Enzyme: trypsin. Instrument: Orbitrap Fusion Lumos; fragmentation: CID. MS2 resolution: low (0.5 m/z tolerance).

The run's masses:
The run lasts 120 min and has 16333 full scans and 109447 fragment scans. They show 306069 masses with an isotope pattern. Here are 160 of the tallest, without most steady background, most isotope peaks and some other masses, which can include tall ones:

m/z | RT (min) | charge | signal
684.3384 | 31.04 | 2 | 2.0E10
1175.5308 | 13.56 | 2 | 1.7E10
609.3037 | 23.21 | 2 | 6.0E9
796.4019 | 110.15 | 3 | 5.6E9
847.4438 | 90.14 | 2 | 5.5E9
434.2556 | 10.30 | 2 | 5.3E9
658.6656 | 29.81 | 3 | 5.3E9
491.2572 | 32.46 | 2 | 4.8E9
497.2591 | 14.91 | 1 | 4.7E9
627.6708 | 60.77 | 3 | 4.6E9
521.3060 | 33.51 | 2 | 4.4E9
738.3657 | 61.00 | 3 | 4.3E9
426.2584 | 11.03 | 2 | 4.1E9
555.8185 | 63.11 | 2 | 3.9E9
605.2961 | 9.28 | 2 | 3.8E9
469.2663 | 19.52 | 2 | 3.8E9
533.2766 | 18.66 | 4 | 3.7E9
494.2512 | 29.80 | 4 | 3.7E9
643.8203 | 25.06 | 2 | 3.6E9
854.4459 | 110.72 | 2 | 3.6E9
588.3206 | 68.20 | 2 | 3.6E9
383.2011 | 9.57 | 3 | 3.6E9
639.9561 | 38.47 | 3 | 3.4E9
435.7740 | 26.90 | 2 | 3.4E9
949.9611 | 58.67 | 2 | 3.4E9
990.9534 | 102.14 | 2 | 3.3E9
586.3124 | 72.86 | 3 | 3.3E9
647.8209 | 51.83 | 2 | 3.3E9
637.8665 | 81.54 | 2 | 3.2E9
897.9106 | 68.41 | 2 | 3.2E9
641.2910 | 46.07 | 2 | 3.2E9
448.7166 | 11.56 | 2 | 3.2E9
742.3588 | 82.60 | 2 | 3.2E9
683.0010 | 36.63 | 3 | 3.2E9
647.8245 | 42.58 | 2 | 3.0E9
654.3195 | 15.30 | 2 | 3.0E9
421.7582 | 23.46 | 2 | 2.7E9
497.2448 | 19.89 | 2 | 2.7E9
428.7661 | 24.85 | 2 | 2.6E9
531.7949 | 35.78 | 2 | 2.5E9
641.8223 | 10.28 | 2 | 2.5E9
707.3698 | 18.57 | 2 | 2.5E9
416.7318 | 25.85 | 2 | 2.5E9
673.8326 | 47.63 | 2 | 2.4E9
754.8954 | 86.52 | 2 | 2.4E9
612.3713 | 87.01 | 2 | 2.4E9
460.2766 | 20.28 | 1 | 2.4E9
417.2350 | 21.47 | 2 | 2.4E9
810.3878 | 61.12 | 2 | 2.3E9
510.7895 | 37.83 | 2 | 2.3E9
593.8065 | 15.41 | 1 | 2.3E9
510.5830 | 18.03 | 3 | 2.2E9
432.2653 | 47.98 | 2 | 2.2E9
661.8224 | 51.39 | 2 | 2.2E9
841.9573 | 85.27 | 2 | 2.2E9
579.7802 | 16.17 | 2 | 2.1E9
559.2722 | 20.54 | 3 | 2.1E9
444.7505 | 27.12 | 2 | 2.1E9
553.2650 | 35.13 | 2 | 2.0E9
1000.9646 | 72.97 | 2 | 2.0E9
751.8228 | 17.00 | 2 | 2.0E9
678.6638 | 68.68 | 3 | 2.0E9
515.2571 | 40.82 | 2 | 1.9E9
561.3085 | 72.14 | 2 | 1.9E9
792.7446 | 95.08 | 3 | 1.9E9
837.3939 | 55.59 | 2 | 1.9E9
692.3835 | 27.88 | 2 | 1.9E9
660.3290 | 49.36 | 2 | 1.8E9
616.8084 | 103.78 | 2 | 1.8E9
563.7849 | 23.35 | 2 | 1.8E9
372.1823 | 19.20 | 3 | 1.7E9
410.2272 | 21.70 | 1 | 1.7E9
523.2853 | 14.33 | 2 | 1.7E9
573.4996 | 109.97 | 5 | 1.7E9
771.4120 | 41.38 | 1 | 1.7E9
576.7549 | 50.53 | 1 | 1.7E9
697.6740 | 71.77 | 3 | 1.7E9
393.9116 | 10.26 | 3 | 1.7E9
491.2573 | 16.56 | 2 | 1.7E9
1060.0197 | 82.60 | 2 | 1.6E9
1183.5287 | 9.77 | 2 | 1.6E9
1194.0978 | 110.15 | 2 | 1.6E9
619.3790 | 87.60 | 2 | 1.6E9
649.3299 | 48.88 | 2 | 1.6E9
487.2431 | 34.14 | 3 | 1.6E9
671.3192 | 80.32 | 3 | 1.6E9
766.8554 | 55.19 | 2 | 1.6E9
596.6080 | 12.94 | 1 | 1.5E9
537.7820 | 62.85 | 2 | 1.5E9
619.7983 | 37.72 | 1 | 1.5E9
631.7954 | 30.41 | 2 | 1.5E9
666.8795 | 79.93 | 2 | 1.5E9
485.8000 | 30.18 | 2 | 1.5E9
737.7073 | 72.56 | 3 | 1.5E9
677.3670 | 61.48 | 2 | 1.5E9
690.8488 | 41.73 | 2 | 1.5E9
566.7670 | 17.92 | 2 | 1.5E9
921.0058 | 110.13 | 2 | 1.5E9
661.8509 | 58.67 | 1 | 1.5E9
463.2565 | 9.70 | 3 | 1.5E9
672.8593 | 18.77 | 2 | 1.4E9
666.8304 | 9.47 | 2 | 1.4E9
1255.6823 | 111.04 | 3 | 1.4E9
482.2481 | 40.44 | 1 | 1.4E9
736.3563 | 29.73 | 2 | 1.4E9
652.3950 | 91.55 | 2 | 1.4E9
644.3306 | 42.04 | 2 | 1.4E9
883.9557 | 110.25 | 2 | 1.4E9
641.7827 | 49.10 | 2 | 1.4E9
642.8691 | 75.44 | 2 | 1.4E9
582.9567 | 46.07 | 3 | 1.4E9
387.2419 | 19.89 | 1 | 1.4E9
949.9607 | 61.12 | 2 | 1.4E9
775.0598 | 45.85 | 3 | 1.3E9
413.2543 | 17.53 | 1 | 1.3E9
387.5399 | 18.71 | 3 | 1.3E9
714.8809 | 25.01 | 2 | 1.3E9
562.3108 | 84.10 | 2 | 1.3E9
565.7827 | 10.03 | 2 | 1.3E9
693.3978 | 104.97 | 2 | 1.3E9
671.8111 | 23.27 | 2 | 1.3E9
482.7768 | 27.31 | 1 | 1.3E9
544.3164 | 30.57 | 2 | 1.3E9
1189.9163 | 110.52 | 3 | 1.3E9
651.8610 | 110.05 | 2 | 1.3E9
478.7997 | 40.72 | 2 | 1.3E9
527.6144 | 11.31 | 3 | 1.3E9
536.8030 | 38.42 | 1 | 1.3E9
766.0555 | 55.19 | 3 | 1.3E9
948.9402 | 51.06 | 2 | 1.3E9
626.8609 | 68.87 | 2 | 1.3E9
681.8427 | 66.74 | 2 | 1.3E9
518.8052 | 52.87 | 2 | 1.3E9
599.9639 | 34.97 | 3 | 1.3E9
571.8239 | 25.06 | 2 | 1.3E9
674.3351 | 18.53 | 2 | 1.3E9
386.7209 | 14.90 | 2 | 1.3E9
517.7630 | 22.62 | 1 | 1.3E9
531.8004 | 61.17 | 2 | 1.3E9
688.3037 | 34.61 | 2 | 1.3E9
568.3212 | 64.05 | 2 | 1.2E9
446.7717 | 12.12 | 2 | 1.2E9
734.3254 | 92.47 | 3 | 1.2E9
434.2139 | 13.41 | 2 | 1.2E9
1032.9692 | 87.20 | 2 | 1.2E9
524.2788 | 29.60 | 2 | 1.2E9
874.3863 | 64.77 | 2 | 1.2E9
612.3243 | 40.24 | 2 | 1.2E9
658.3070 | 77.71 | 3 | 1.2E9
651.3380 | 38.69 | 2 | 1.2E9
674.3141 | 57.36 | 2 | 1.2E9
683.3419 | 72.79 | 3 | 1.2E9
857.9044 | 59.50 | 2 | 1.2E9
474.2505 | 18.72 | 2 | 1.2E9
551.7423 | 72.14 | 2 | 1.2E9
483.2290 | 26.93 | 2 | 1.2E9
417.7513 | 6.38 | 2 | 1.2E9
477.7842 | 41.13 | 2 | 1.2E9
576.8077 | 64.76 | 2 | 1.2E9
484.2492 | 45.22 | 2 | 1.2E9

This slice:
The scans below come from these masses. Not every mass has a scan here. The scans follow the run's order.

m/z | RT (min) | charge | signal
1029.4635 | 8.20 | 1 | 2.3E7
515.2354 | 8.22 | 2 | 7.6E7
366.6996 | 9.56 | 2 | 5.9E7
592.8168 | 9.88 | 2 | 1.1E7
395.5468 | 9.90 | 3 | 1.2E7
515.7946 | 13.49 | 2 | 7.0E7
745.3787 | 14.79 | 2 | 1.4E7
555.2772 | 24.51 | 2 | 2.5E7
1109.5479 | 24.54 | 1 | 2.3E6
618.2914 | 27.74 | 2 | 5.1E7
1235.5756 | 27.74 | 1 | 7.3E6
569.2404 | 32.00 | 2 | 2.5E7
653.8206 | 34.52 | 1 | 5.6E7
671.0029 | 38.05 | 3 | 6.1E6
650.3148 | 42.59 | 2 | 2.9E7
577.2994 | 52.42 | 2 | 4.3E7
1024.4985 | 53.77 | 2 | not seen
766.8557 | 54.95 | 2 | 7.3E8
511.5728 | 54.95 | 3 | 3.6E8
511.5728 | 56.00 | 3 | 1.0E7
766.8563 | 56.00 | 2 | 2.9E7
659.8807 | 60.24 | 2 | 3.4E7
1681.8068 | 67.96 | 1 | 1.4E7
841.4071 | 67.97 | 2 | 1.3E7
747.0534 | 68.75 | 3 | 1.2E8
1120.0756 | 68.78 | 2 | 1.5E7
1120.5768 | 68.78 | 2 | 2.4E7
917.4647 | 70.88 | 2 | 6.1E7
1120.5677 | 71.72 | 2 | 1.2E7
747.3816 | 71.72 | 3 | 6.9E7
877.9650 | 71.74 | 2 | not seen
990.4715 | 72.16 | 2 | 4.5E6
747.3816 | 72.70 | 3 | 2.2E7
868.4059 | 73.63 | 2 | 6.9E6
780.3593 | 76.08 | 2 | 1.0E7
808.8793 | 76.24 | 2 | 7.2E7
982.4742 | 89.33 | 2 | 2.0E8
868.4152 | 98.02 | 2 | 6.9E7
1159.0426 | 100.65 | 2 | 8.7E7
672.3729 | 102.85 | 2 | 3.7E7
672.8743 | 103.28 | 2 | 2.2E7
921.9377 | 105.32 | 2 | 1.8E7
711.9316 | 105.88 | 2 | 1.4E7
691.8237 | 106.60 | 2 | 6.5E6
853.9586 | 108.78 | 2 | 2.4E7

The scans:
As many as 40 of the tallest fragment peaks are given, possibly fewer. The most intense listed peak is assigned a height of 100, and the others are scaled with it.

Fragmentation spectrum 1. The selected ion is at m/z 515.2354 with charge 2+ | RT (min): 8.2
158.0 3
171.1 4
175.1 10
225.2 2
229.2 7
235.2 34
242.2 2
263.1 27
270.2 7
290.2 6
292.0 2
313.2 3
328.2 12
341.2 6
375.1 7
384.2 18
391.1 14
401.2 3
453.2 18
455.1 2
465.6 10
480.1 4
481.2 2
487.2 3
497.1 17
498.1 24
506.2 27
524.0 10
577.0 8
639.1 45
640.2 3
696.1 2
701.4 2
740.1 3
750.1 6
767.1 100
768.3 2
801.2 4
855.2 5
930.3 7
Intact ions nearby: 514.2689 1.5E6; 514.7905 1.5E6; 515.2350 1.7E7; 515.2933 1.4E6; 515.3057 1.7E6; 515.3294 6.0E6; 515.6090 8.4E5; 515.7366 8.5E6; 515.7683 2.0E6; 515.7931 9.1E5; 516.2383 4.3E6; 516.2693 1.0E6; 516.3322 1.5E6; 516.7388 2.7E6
Best candidate: VYQDAYDR (confident, 99%)
Annotation:
y1-NH3: 158.0
y1: 175.1
a2: 235.2
b2: 263.1
y2: 290.2
y6(2+): 384.2
b3: 391.1
y3: 453.2
y7(2+): 465.6
y4: 524.0
b5: 577.0
y5: 639.1
y5 iso1: 640.2
b6: 740.1
y6-NH3: 750.1
y6: 767.1
y6 iso1: 768.3
b7: 855.2
y7: 930.3

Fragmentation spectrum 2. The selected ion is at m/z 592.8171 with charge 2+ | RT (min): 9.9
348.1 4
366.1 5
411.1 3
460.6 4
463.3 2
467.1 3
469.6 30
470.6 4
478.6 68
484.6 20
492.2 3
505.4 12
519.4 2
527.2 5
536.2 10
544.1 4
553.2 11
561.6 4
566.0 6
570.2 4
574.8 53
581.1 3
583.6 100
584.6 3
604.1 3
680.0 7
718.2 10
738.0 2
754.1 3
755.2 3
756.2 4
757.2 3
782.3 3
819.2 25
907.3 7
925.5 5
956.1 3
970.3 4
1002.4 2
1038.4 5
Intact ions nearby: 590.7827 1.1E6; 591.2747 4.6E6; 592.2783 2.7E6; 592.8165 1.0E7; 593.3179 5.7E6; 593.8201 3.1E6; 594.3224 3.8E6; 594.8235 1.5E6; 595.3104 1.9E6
Best candidate: VEHTLLETSR (fairly confident, 90%)
Annotation:
b3-H2O: 348.1
b3: 366.1
b4: 467.1
y8-H2O(2+): 469.6
y8(2+): 478.6
y4: 492.2
parent-H2O(2+): 583.6
y6: 718.2
y7: 819.2

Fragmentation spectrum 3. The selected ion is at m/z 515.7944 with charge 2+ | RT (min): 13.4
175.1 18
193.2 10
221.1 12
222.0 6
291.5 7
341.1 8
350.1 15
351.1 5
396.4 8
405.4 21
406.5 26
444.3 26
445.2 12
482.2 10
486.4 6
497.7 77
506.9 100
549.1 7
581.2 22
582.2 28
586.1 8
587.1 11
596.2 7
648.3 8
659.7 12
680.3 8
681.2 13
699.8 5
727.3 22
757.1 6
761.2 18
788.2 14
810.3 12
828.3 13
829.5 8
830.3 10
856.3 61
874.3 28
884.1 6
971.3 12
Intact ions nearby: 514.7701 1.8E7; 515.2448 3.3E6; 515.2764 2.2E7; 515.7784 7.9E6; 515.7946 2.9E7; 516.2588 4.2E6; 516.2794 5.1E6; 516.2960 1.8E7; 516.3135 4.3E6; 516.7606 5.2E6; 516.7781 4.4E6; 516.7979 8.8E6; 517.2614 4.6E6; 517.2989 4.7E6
Best candidate: RLIVGGMER (confident, 99%)
Annotation:
y1: 175.1
b4: 482.2
parent-H2O(2+): 506.9
y5: 549.1
b6: 596.2
y6: 648.3
b7: 727.3
y7: 761.2
a8: 828.3
b8: 856.3
y8: 874.3

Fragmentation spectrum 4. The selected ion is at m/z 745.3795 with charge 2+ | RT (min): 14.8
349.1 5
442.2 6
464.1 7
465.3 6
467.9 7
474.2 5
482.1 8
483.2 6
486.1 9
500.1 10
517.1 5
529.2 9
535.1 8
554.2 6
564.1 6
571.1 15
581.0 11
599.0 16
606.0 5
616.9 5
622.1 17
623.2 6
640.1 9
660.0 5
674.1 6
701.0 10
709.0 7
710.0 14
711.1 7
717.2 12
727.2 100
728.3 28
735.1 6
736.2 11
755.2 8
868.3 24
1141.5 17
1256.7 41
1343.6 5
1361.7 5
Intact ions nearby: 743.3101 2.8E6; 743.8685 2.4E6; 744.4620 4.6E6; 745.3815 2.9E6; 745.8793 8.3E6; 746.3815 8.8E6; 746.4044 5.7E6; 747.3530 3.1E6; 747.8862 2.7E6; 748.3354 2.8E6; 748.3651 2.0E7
Best candidate: VRGEEAIISADDSK (confident, 99%)
Annotation:
y3: 349.1
b4: 442.2
y4: 464.1
y5-H2O: 517.1
y5: 535.1
b5-NH3: 554.2
b5: 571.1
y6: 622.1
y6 iso1: 623.2
y7-H2O: 717.2
a7: 727.2
y7: 735.1
parent-H2O(2+): 736.2
b7: 755.2
b8: 868.3
b11: 1141.5
b12: 1256.7
b13: 1343.6

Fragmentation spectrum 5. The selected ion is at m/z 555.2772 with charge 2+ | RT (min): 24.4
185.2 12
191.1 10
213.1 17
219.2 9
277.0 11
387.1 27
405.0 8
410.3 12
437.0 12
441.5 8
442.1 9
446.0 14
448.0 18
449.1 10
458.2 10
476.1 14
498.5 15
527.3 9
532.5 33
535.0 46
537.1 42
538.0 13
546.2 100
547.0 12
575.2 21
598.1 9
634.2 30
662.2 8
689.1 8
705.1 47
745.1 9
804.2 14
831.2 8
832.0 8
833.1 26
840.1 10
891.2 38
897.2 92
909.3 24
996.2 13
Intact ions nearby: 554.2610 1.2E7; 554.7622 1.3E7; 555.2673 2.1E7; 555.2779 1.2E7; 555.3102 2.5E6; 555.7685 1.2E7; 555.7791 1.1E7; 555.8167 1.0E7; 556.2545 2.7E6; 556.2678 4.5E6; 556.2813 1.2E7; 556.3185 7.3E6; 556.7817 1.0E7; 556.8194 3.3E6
Best candidate: AFSVAVSEDGK (confident, 99%)
Annotation:
a2: 191.1
b4-H2O: 387.1
b4: 405.0
y9(2+): 446.0
y4: 448.0
b5: 476.1
y5: 535.0
parent-H2O(2+): 546.2
b6: 575.2
y6: 634.2
b7: 662.2
y7: 705.1
y8: 804.2
y9: 891.2

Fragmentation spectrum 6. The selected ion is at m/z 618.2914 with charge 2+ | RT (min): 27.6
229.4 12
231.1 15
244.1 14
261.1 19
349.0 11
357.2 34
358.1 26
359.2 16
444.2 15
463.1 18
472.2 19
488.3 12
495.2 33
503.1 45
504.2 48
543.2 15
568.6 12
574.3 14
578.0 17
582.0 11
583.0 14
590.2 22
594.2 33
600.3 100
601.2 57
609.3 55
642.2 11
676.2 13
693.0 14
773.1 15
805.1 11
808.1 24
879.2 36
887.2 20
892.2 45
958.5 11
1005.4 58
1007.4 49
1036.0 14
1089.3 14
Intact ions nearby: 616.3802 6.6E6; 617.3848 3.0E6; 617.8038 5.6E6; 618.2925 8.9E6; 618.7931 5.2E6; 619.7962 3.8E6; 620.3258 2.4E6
Best candidate: VEQADVMNMAK (confident, 99%)
Annotation:
y3: 349.0
b3: 357.2
y4: 463.1
y9(2+): 504.2
b5: 543.2
y10(2+): 568.6
y5: 594.2
parent-H2O(2+): 609.3
b6: 642.2
y6-NH3: 676.2
y6: 693.0
b7: 773.1
y7: 808.1
y8: 879.2
b8: 887.2
y9: 1007.4
b10: 1089.3

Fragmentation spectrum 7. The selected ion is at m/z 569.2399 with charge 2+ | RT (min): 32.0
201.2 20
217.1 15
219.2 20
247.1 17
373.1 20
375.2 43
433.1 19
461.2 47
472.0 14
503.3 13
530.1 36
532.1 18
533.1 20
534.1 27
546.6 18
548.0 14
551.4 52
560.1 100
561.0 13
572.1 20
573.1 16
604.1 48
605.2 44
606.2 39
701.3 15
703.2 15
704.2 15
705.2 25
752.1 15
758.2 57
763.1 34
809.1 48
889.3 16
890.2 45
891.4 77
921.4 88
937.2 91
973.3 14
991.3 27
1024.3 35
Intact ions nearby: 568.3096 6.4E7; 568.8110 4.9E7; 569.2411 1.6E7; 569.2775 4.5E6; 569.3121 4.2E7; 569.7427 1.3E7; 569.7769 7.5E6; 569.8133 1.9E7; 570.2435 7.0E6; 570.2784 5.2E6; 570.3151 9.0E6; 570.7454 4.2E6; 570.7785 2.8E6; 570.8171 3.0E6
Best candidate: ISGAGMMDC(nem)K (confident, 99%)
Annotation:
b2: 201.2
y2: 375.2
y3-H2O: 472.0
parent-H2O(2+): 560.1
y5: 752.1
b8: 763.1
y6: 809.1
y8: 937.2
b9-H2O: 973.3
b9: 991.3
y9: 1024.3

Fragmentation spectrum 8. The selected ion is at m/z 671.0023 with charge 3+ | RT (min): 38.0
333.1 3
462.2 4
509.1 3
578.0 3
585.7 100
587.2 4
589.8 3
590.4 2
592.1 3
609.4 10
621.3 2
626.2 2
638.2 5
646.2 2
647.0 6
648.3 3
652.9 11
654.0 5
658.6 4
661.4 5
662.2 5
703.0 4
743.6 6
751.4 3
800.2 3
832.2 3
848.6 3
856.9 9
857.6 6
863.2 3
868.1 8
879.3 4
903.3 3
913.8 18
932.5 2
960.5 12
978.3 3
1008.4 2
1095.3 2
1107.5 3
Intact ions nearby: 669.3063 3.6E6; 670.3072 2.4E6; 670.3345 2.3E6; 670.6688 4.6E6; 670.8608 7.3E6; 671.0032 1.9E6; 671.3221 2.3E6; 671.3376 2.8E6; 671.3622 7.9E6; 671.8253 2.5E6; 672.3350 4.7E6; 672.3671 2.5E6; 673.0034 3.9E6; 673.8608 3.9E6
Best candidate: ALINIGHHYQESLEEEK selected as M+1 (confident, 98%)
Annotation:
y9(2+): 578.0
y15(3+): 609.4
y12(2+): 743.6
y14(2+): 856.9
b15(2+): 868.1
y15(2+): 913.8
b16(2+): 932.5

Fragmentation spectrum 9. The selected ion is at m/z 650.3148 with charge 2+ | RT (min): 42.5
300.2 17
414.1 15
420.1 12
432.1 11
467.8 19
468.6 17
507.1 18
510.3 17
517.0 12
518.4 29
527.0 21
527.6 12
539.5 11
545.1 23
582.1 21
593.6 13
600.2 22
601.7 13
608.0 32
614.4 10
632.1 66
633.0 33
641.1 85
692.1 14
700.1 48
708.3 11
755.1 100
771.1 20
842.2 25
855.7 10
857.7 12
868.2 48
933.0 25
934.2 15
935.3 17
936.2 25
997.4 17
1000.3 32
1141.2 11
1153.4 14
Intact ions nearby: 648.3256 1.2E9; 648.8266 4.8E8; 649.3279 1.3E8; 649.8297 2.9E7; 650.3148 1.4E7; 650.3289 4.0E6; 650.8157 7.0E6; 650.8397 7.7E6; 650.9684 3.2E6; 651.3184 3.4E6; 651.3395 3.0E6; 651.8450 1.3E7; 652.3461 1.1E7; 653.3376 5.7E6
Best candidate: SAGSEIFTSAMAK (confident, 99%)
Annotation:
b5-H2O: 414.1
y4: 420.1
b5: 432.1
y5: 507.1
b6-H2O: 527.0
b6: 545.1
y6: 608.0
parent-H2O(2+): 641.1
b7: 692.1
y7: 755.1
y8: 868.2
y9: 997.4
y11: 1141.2
b12: 1153.4

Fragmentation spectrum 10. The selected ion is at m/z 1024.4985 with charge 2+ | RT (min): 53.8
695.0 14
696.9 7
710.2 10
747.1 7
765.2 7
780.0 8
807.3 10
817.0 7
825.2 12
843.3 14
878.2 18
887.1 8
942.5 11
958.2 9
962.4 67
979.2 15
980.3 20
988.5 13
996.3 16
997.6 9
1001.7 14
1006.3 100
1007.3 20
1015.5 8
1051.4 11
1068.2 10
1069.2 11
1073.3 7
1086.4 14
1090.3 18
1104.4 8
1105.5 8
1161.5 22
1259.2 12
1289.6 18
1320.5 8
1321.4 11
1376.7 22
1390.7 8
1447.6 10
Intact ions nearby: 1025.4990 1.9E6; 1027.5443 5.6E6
Best candidate: TQENQASGAAQPFEVTEIK (fairly confident, 90%)
Annotation:
b10: 958.2
y8: 962.4
parent-H2O(2+): 1015.5
b11: 1086.4
y9: 1090.3
y10: 1161.5
y12: 1289.6
y13: 1376.7
y14: 1447.6

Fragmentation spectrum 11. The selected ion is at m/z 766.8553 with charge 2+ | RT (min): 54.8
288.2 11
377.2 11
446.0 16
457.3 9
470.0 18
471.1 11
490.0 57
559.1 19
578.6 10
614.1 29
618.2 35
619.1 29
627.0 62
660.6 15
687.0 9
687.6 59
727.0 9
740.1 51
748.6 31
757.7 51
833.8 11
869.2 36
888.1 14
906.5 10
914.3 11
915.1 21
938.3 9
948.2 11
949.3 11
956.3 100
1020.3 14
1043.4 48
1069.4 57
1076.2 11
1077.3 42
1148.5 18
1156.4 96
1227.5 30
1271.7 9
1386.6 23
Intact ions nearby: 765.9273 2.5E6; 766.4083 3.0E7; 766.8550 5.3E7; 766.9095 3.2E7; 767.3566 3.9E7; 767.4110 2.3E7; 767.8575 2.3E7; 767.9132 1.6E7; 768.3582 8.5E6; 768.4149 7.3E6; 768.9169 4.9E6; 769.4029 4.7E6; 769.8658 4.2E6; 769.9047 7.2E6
Best candidate: GTFASLSELHC(nem)DK (confident, 99%)
Annotation:
b3-H2O: 288.2
b4: 377.2
b5-H2O: 446.0
y3: 490.0
b6-H2O: 559.1
y9(2+): 578.6
y10(2+): 614.1
y4: 627.0
y11(2+): 687.6
y5: 740.1
parent-H2O(2+): 757.7
y6: 869.2
y7-H2O: 938.3
y7: 956.3
b10: 1043.4
y8: 1069.4
y9: 1156.4
y10: 1227.5
b12: 1386.6

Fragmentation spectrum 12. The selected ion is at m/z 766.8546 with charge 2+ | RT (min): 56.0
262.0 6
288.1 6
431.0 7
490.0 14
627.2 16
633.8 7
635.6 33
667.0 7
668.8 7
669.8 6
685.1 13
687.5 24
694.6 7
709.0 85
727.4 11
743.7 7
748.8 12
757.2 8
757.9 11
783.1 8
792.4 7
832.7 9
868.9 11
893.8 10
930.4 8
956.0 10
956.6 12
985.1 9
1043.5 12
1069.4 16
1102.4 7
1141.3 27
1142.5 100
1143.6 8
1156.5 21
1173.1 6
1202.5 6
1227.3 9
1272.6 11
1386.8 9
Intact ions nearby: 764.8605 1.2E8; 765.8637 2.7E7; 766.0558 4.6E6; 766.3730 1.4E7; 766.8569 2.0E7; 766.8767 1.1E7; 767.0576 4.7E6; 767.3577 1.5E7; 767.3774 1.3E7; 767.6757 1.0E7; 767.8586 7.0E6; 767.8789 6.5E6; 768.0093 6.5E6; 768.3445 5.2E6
Same precursor as scan 11. The peaks in common include that scan's b10, y3, y4, y8, y9 and y10.
Best candidate: GTFASLSELHC(nem)DK (confident, 99%)
Annotation:
y2: 262.0
b3-H2O: 288.1
y3: 490.0
y4: 627.2
parent-H2O(2+): 757.9
b10: 1043.5
y8: 1069.4
y9: 1156.5
y10: 1227.3

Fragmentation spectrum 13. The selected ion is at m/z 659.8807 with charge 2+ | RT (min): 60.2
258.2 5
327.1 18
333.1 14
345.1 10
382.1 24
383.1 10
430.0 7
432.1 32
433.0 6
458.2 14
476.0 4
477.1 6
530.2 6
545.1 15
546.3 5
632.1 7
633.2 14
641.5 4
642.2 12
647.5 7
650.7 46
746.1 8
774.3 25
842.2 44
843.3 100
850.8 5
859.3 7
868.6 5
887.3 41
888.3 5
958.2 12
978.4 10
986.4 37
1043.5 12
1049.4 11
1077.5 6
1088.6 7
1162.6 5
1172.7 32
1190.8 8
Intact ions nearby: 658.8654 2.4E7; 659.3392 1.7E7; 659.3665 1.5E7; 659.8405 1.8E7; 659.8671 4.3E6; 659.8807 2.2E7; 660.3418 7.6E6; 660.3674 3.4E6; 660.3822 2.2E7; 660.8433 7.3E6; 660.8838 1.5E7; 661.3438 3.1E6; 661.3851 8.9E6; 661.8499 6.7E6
Best candidate: RIPYMLIVGEK (confident, 99%)
Annotation:
y3: 333.1
y4: 432.1
y4 iso1: 433.0
b4: 530.2
y5: 545.1
a5: 633.2
parent-H2O(2+): 650.7
b6: 774.3
a7: 859.3
b7: 887.3
b7 iso1: 888.3
b8: 986.4
b9: 1043.5
y9: 1049.4
y10: 1162.6
b10: 1172.7

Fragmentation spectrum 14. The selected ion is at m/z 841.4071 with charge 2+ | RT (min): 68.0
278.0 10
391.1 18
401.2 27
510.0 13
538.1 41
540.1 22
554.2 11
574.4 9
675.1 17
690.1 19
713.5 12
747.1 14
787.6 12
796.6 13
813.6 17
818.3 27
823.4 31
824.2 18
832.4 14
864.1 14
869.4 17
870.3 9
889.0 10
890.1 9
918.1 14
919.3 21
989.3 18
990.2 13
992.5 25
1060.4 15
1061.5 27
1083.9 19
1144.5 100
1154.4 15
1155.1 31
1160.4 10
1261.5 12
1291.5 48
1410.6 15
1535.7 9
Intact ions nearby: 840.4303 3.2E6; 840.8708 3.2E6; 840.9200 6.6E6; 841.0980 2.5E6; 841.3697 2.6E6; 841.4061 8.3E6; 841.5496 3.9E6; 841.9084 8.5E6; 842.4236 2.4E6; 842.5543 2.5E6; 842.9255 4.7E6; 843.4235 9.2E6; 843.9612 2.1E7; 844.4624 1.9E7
Best candidate: GGYIFPTQQPATTTEA (fairly confident, 90%)
Annotation:
b3: 278.0
b4: 391.1
b5: 538.1
y7: 690.1
y8: 818.3
parent-H2O(2+): 832.4
b8: 864.1
b9: 992.5
y11: 1144.5
b11: 1160.4
b12: 1261.5
y12: 1291.5

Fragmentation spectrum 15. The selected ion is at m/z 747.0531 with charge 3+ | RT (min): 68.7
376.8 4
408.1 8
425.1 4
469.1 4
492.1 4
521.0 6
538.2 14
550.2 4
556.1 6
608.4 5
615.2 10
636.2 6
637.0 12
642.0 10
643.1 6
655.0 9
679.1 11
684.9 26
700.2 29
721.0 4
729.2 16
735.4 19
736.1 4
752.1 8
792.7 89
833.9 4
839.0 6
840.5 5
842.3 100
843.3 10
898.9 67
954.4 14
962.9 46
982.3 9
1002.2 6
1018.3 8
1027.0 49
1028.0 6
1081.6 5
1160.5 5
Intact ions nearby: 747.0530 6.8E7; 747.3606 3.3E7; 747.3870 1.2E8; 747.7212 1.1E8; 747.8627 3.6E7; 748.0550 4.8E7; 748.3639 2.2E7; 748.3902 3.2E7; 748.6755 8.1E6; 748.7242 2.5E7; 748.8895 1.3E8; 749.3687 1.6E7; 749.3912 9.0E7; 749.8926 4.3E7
Best candidate: SVGAQLVNANGEAYIHPLETR (confident, 99%)
Annotation:
y6(2+): 376.8
b5-H2O: 425.1
b6-H2O: 538.2
y9(2+): 550.2
b6: 556.1
y5: 615.2
b7-H2O: 637.0
b7: 655.0
y19(3+): 684.9
y12(2+): 700.2
b15-H2O(2+) or y13(2+): 735.4
y6: 752.1
y14(2+): 792.7
b9: 840.5
y15(2+): 842.3
y16(2+): 898.9
b10: 954.4
y17(2+): 962.9
b19(2+): 982.3
y19-H2O(2+) or y19-NH3(2+): 1018.3
y19(2+): 1027.0

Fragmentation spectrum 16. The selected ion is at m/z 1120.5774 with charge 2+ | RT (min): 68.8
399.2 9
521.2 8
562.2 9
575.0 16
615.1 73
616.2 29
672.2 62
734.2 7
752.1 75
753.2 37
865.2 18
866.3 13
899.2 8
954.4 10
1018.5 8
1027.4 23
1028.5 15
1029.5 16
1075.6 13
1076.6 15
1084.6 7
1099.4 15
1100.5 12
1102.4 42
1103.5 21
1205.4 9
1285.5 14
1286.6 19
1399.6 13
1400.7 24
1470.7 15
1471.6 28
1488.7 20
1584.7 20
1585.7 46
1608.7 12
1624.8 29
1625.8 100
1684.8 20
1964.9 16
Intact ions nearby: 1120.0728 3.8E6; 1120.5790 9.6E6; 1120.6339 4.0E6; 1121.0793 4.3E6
Best candidate: SVGAQLVNAN(deam)GEAYIHPLETR (tentative, 60%); SVGAQLVNANGEAYIHPLETR selected as M+1 (doubtful, 15%); SVGAQLVN(deam)ANGEAYIHPLETR (doubtful, 10%)
Annotation for the first candidate:
y5 or y10(2+): 615.1
y6-H2O: 734.2
y6: 752.1
y6 iso1: 753.2
y7: 865.2
y17-H2O(2+): 954.4
y19-H2O(2+): 1018.5
y19(2+): 1027.4
y9: 1099.4
y9 iso1: 1100.5
y11: 1285.5
y12: 1400.7
b15-H2O: 1470.7
y13: 1471.6
b15: 1488.7
y14: 1585.7
b16-NH3: 1608.7
b16: 1625.8
y15: 1684.8
b19: 1964.9

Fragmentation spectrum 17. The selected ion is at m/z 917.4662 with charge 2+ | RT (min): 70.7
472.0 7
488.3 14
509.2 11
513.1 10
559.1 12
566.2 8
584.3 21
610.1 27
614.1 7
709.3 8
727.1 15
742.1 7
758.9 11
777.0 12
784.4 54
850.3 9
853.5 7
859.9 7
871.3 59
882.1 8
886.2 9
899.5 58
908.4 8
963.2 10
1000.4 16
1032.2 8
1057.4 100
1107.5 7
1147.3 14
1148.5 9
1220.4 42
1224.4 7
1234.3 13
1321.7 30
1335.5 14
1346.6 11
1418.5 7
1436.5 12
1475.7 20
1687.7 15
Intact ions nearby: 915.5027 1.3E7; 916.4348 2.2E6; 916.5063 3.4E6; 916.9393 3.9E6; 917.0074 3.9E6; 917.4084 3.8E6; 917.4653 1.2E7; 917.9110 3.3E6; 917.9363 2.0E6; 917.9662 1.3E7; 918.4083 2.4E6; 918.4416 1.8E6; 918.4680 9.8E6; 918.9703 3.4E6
Best candidate: IGINDTYGESGPAAELVK (confident, 99%)
Annotation:
y4: 488.3
b5: 513.1
y5: 559.1
b6: 614.1
y7-H2O: 709.3
y7: 727.1
b7: 777.0
y8: 784.4
y9-H2O: 853.5
y9: 871.3
parent-H2O(2+): 908.4
b9: 963.2
y10: 1000.4
b10-H2O: 1032.2
y11: 1057.4
b11: 1107.5
y12: 1220.4
y13: 1321.7
b14: 1346.6
y14-H2O: 1418.5
y14: 1436.5
b15: 1475.7
b17: 1687.7

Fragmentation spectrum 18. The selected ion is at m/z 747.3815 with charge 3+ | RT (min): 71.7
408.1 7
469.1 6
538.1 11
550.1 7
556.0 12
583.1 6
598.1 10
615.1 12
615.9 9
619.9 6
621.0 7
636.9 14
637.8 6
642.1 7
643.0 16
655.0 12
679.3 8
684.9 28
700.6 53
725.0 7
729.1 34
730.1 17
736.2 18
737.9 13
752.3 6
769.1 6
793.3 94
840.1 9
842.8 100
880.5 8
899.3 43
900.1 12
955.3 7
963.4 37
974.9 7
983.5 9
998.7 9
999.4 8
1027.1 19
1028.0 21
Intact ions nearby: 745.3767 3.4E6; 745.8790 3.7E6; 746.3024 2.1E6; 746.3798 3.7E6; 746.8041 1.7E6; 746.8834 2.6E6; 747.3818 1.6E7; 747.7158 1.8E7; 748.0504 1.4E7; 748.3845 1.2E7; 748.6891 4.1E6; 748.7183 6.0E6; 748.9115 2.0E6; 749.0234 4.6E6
Against scan 15, this peptide measures about 0.99 Da heavier. The peaks in common include scan 15's b6, b7, b9, y5, y9(2+), y12(2+), y16(2+) and y19(2+).
Best candidate: SVGAQLVNAN(deam)GEAYIHPLETR (fairly confident, 90%); SVGAQLVN(deam)ANGEAYIHPLETR (doubtful, 5%)
Annotation for the first candidate:
b10-H2O(2+): 469.1
b6-H2O: 538.1
y9(2+): 550.1
b6: 556.0
y5: 615.1
y11(2+): 643.0
b7: 655.0
y12(2+): 700.6
y13(2+): 736.2
b8: 769.1
y14(2+): 793.3
b9: 840.1
y15(2+): 842.8
y16(2+): 899.3
b10: 955.3
y17(2+): 963.4
y18(2+): 998.7
y19(2+): 1027.1

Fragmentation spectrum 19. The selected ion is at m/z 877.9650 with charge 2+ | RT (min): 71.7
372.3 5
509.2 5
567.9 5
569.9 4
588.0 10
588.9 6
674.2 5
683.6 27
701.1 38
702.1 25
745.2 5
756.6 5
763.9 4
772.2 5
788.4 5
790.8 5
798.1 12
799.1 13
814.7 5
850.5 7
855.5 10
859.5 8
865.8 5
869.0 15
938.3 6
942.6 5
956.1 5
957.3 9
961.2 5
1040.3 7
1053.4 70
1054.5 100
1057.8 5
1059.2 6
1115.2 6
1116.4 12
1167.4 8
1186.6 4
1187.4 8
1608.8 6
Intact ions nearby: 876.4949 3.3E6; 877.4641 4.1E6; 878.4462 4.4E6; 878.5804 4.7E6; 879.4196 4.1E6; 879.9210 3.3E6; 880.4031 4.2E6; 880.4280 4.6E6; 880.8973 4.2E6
Best candidate: LEETDIPSAGPGELVVK selected as M+1 (confident, 99%)
Annotation:
b5-H2O: 569.9
b5: 588.0
b6: 701.1
b7 or y8: 798.1
y11: 1053.4
b12: 1167.4

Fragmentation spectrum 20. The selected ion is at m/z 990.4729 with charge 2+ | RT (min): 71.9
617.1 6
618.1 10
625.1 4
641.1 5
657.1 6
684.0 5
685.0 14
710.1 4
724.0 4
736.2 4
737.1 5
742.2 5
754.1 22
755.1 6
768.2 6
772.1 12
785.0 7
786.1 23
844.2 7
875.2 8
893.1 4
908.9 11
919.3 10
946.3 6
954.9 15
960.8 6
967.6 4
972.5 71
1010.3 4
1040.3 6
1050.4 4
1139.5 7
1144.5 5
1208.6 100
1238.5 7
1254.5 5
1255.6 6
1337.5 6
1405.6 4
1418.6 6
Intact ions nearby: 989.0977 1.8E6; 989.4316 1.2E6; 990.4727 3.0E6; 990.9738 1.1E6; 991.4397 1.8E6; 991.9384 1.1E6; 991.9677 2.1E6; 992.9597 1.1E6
Best candidate: ETADQNIPAGFM(ox)GLDVASK (tentative, 60%)
Annotation:
b6-H2O: 641.1
b7-H2O: 754.1
b7: 772.1
y17(2+): 875.2
y10: 1040.3
b11: 1144.5
y12: 1208.6
y14-NH3: 1418.6

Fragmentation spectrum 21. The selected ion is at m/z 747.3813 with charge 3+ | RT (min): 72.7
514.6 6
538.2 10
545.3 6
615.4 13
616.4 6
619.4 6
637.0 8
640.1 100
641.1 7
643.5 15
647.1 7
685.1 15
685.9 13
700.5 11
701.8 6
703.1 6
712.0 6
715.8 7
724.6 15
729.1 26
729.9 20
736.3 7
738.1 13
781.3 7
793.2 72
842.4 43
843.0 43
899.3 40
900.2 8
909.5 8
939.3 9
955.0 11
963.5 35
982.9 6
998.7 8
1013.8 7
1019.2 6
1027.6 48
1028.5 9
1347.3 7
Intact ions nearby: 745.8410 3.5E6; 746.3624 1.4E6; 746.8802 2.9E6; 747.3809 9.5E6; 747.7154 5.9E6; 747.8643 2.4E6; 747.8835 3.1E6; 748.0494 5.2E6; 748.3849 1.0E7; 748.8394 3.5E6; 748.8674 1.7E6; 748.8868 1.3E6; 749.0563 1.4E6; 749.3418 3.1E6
The same precursor as scan 18. The peaks in common include scan 18's y11(2+), y12(2+), y14(2+), y15(2+), y16(2+) and y17(2+).
Best candidate: SVGAQLVNAN(deam)GEAYIHPLETR (fairly confident, 85%); SVGAQLVN(deam)ANGEAYIHPLETR (doubtful, 10%)
Annotation for the first candidate:
b6-H2O: 538.2
y11(2+): 643.5
y12(2+): 700.5
y14(2+): 793.2
y15(2+): 843.0
y16(2+): 899.3
b18-H2O(2+): 909.5
y17(2+): 963.5
b19(2+): 982.9
y19(2+): 1027.6

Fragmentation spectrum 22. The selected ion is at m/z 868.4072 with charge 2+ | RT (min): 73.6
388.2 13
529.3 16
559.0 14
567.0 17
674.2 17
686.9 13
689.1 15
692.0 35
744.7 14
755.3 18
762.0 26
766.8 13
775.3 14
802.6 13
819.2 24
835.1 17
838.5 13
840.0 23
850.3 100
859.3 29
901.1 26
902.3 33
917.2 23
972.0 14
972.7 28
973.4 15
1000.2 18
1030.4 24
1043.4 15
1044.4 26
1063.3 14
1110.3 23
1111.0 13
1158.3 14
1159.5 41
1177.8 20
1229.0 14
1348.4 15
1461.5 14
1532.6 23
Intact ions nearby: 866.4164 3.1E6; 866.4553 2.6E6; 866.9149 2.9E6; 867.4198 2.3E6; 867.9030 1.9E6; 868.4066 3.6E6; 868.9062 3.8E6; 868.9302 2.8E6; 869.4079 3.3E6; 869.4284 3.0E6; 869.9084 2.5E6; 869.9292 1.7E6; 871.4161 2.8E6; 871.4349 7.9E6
Best candidate: VFDSQDAAC(nem)EGILGGK selected as M+1 (leaning, 70%)
Annotation:
b5-H2O: 559.0
b6-H2O: 674.2
b6: 692.0
y14(2+): 744.7
y8: 901.1
y10: 1043.4
y11: 1158.3

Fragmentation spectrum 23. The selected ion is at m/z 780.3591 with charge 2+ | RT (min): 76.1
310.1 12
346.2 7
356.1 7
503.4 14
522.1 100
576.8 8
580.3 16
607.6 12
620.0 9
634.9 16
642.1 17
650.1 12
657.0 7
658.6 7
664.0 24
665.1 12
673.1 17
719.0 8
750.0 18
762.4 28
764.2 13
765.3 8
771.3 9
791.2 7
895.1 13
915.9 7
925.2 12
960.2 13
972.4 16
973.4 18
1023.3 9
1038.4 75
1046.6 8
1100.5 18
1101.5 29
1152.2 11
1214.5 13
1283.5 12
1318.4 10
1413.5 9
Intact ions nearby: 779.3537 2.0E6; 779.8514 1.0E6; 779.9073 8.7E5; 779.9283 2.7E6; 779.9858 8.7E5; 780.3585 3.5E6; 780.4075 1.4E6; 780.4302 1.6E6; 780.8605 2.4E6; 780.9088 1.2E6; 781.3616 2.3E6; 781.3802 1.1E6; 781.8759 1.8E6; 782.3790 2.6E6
Best candidate: YLMEQMEIPDYK (confident, 99%)
Annotation:
y2: 310.1
y4: 522.1
y9(2+): 576.8
y5: 634.9
y10(2+): 642.1
y6: 764.2
y6 iso1: 765.3
parent-H2O(2+): 771.3
y7: 895.1
b7: 925.2
y8: 1023.3
b8: 1038.4
y9: 1152.2
y10: 1283.5
b11: 1413.5

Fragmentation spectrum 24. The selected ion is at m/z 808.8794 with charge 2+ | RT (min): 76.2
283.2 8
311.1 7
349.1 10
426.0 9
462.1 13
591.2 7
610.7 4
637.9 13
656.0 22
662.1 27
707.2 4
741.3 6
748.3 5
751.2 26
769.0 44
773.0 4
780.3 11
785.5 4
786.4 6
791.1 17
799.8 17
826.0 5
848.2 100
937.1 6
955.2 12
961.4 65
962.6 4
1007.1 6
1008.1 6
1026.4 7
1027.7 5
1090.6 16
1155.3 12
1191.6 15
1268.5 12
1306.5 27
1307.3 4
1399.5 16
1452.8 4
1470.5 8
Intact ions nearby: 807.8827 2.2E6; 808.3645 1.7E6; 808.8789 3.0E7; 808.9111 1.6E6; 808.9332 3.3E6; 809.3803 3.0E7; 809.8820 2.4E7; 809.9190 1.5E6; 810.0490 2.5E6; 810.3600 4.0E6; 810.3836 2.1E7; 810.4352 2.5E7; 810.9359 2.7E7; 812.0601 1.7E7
Best candidate: FYDTELGEAELMAK (confident, 99%)
Annotation:
a2: 283.2
b2: 311.1
y3: 349.1
b3: 426.0
y4: 462.1
y5: 591.2
b5-H2O: 637.9
b5: 656.0
y6: 662.1
a6: 741.3
b6-H2O: 751.2
b6: 769.0
y7: 791.1
parent-H2O(2+): 799.8
b7: 826.0
y8: 848.2
b8-H2O: 937.1
b8: 955.2
y9: 961.4
b9-H2O: 1008.1
b9: 1026.4
y10: 1090.6
b10: 1155.3
y11: 1191.6
b11: 1268.5
y12: 1306.5
y12 iso1: 1307.3
b12: 1399.5
b13: 1470.5

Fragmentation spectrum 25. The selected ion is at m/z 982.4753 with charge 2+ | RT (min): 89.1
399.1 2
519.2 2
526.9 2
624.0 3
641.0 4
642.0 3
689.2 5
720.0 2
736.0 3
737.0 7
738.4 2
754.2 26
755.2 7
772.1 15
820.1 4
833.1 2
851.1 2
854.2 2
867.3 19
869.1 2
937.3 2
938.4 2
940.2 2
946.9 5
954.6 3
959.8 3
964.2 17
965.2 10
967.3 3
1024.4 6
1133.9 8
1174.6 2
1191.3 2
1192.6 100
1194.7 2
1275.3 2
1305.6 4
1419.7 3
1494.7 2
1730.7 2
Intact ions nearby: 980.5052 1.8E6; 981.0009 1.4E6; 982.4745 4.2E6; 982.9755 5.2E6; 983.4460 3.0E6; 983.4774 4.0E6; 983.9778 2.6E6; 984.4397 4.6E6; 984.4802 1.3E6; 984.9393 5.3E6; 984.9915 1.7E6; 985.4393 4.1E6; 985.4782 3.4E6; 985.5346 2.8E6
Best candidate: ETADQNIPAGFMGLDVASK (confident, 99%)
Annotation:
b4-H2O: 399.1
y5: 519.2
b6-H2O: 641.0
y7: 689.2
b7-H2O: 754.2
b7: 772.1
y8: 820.1
b8-H2O: 851.1
y17(2+): 867.3
b8: 869.1
b9: 940.2
y9: 967.3
y10: 1024.4
y12-H2O: 1174.6
y12: 1192.6
b12: 1275.3
y13: 1305.6
y14: 1419.7
b17: 1730.7

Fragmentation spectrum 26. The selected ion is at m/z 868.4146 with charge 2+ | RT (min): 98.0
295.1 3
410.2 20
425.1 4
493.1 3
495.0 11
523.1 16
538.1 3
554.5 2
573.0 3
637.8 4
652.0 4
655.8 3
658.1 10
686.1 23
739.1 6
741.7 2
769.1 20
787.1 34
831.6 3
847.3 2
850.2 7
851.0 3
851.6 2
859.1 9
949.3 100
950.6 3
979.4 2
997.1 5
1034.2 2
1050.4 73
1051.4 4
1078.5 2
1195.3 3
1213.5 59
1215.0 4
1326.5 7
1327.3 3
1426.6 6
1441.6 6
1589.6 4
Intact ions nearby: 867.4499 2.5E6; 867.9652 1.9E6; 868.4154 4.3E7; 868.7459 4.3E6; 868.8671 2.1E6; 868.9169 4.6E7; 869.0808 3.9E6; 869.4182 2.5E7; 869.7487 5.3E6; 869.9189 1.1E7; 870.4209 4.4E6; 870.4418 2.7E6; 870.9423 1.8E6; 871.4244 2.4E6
Best candidate: MYDIYTPLSNLDYK (confident, 99%)
Annotation:
b2: 295.1
b3: 410.2
y3: 425.1
a4: 495.0
b4: 523.1
y4: 538.1
a5: 658.1
b5: 686.1
y6: 739.1
b6-H2O: 769.1
b6: 787.1
parent-H2O(2+): 859.1
y8: 949.3
b8-H2O: 979.4
y9: 1050.4
y9 iso1: 1051.4
y10: 1213.5
y11: 1326.5
y11 iso1: 1327.3
b12: 1426.6
y12: 1441.6
b13: 1589.6

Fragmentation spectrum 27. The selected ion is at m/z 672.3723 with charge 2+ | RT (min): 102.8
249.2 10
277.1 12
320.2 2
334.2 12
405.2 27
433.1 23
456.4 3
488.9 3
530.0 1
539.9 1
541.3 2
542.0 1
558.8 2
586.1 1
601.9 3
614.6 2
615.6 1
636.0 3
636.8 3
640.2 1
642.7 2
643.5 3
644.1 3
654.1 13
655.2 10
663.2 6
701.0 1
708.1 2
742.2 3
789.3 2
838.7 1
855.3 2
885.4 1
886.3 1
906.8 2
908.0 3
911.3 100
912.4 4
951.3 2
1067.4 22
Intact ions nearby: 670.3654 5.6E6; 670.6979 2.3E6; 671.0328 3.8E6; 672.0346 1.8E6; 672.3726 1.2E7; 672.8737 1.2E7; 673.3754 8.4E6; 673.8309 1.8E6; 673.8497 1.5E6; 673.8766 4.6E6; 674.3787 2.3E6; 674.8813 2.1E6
Best candidate: YLGVPLVLC(nem)NK (confident, 99%)
Annotation:
a2: 249.2
b2: 277.1
b3: 334.2
a4: 405.2
b4: 433.1
y7(2+): 456.4
y3: 488.9
y4: 601.9
parent-H2O(2+): 663.2
b7: 742.2
b8: 855.3
y7: 911.3
y7 iso1: 912.4
y9: 1067.4

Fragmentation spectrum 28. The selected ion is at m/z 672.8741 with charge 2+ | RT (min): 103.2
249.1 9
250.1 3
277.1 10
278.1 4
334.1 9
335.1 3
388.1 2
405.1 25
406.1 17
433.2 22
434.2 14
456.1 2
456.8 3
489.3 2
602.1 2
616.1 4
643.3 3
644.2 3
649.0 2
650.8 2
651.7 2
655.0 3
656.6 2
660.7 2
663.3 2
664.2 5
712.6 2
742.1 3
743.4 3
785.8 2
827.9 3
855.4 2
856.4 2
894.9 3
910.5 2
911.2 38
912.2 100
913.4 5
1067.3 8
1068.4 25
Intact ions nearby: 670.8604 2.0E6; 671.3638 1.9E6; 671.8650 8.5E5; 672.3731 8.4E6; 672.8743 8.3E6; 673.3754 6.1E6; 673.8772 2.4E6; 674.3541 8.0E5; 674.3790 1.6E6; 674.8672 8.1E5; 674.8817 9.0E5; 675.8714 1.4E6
Best candidate: YLGVPLVLC(nem)NK selected as M+1 (confident, 99%)
Annotation:
a2: 249.1
b2: 277.1
b3: 334.1
a4: 405.1
b4: 433.2
y7(2+): 456.1
y3: 489.3
y4: 602.1
b6: 643.3
parent-H2O(2+): 663.3
b8: 855.4
y7: 911.2

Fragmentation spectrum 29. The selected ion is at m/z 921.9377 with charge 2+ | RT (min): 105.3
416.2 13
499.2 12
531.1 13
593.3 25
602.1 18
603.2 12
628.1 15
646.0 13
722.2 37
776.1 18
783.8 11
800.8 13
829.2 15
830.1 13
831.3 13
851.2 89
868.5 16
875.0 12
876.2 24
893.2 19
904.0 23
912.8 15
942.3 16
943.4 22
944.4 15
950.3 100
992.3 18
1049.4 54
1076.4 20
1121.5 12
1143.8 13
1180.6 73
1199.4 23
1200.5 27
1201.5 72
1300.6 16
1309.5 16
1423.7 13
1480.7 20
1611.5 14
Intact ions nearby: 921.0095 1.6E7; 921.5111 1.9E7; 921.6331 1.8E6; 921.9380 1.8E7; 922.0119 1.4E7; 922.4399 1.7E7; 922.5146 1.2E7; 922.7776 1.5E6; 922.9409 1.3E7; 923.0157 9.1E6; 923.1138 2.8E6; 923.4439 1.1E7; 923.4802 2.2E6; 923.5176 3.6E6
Best candidate: FGSAGNEMVVEEFLTGR (confident, 99%)
Annotation:
y5: 593.3
b7-NH3: 646.0
y6: 722.2
b8-H2O or y14(2+): 776.1
y7: 851.2
b9-NH3: 876.2
b9: 893.2
parent-H2O(2+): 912.8
y8: 950.3
b10: 992.3
y9: 1049.4
b11: 1121.5
y10: 1180.6
y11: 1309.5
y12: 1423.7
y13: 1480.7
b15: 1611.5

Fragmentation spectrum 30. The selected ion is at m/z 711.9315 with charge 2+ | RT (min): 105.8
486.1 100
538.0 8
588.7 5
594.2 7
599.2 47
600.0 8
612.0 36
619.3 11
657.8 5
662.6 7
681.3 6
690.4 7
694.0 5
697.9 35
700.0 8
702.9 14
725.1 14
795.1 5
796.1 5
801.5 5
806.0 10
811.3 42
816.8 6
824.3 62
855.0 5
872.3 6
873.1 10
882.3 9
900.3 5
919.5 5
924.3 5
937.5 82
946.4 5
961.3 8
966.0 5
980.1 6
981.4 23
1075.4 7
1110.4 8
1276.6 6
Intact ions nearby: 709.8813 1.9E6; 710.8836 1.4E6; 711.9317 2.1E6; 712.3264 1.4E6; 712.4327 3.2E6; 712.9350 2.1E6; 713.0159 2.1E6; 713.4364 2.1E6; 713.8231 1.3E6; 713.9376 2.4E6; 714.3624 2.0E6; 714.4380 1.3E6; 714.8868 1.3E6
Best candidate: ALGAEGILVLPIEK (confident, 99%)
Annotation:
y4: 486.1
b7-H2O: 594.2
y5: 599.2
y5 iso1: 600.0
b7: 612.0
y6-NH3: 681.3
parent-H2O(2+): 702.9
b8: 725.1
y7: 811.3
b9: 824.3
b10-H2O: 919.5
y8: 924.3
b10: 937.5
y9: 981.4
y10: 1110.4
b13: 1276.6

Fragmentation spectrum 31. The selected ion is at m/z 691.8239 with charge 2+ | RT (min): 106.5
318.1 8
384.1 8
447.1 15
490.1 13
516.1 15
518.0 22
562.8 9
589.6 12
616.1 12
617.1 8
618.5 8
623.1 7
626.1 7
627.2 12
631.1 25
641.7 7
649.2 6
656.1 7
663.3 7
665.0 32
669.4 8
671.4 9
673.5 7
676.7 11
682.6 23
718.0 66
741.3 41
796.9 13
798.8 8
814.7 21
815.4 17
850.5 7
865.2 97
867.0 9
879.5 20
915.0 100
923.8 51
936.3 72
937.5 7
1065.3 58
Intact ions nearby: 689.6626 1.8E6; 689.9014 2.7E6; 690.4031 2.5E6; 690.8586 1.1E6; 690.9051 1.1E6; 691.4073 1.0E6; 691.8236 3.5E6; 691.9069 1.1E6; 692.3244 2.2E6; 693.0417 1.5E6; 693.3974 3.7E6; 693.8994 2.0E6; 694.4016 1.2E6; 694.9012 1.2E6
Best candidate: FGIEAFSDC(nem)LR (confident, 99%)
Annotation:
b3: 318.1
b4: 447.1
a5: 490.1
y3: 516.1
b5: 518.0
y9(2+): 589.6
y4: 631.1
parent-H2O(2+): 682.6
y5: 718.0
y6: 865.2
y7: 936.3
y8: 1065.3

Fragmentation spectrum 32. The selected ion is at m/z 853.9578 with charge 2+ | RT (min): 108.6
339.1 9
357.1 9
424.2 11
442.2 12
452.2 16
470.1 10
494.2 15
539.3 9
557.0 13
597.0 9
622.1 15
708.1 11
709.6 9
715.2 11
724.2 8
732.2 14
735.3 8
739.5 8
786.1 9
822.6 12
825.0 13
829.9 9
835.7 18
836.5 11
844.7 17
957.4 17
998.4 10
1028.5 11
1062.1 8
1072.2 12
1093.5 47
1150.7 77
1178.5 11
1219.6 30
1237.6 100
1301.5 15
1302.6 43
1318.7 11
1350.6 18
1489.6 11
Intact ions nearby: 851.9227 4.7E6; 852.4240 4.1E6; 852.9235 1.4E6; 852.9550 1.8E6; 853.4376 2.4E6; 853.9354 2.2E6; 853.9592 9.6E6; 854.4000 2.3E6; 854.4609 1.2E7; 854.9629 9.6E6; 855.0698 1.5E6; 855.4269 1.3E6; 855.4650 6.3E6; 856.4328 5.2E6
Best candidate: ELNISGPFNIQYLAK (confident, 99%)
Annotation:
b3-H2O: 339.1
b3: 357.1
a4: 442.2
b4-H2O: 452.2
b4: 470.1
y4: 494.2
b5-H2O: 539.3
b5: 557.0
b6-NH3: 597.0
y5: 622.1
y6: 735.3
parent-H2O(2+): 844.7
y9: 1093.5
y10: 1150.7
y11-H2O: 1219.6
y11: 1237.6
y12: 1350.6
b13: 1489.6

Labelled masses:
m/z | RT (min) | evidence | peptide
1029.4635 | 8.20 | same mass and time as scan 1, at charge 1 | VYQDAYDR
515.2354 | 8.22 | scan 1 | VYQDAYDR
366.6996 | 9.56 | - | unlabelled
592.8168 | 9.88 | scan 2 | VEHTLLETSR
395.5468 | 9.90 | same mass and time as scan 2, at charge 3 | VEHTLLETSR
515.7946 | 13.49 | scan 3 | RLIVGGMER
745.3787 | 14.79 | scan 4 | VRGEEAIISADDSK
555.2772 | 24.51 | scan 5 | AFSVAVSEDGK
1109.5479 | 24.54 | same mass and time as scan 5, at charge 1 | AFSVAVSEDGK
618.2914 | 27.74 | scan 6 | VEQADVMNMAK
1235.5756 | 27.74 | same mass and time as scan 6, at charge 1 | VEQADVMNMAK
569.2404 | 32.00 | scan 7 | ISGAGMMDC(nem)K
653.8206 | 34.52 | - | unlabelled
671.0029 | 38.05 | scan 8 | ALINIGHHYQESLEEEK selected as M+1
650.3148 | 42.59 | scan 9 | SAGSEIFTSAMAK
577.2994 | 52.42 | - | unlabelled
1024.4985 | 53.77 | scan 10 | TQENQASGAAQPFEVTEIK
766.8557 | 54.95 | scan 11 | GTFASLSELHC(nem)DK
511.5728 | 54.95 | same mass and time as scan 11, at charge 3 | GTFASLSELHC(nem)DK
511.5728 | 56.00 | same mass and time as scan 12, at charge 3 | GTFASLSELHC(nem)DK
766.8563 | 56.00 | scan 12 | GTFASLSELHC(nem)DK
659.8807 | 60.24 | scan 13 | RIPYMLIVGEK
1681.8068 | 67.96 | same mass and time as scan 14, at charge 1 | GGYIFPTQQPATTTEA
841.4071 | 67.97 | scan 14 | GGYIFPTQQPATTTEA
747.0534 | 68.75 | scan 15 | SVGAQLVNANGEAYIHPLETR
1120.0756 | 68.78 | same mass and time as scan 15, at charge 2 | SVGAQLVNANGEAYIHPLETR
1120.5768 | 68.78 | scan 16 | SVGAQLVNAN(deam)GEAYIHPLETR (uncertain)
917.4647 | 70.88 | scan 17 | IGINDTYGESGPAAELVK
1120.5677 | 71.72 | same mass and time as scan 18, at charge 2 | SVGAQLVNAN(deam)GEAYIHPLETR (site uncertain)
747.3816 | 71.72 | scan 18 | SVGAQLVNAN(deam)GEAYIHPLETR (site uncertain)
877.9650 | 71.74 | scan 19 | LEETDIPSAGPGELVVK selected as M+1
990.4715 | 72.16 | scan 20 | ETADQNIPAGFM(ox)GLDVASK (uncertain)
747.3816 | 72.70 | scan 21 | SVGAQLVNAN(deam)GEAYIHPLETR (site uncertain)
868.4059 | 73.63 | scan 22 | VFDSQDAAC(nem)EGILGGK selected as M+1 (uncertain)
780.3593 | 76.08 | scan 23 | YLMEQMEIPDYK
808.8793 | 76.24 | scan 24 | FYDTELGEAELMAK
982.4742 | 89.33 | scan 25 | ETADQNIPAGFMGLDVASK
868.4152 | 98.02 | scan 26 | MYDIYTPLSNLDYK
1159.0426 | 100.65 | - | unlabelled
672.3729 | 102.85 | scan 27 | YLGVPLVLC(nem)NK
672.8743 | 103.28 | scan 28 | YLGVPLVLC(nem)NK selected as M+1
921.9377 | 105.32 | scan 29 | FGSAGNEMVVEEFLTGR
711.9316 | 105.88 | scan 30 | ALGAEGILVLPIEK
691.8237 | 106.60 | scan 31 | FGIEAFSDC(nem)LR
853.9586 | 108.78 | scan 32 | ELNISGPFNIQYLAK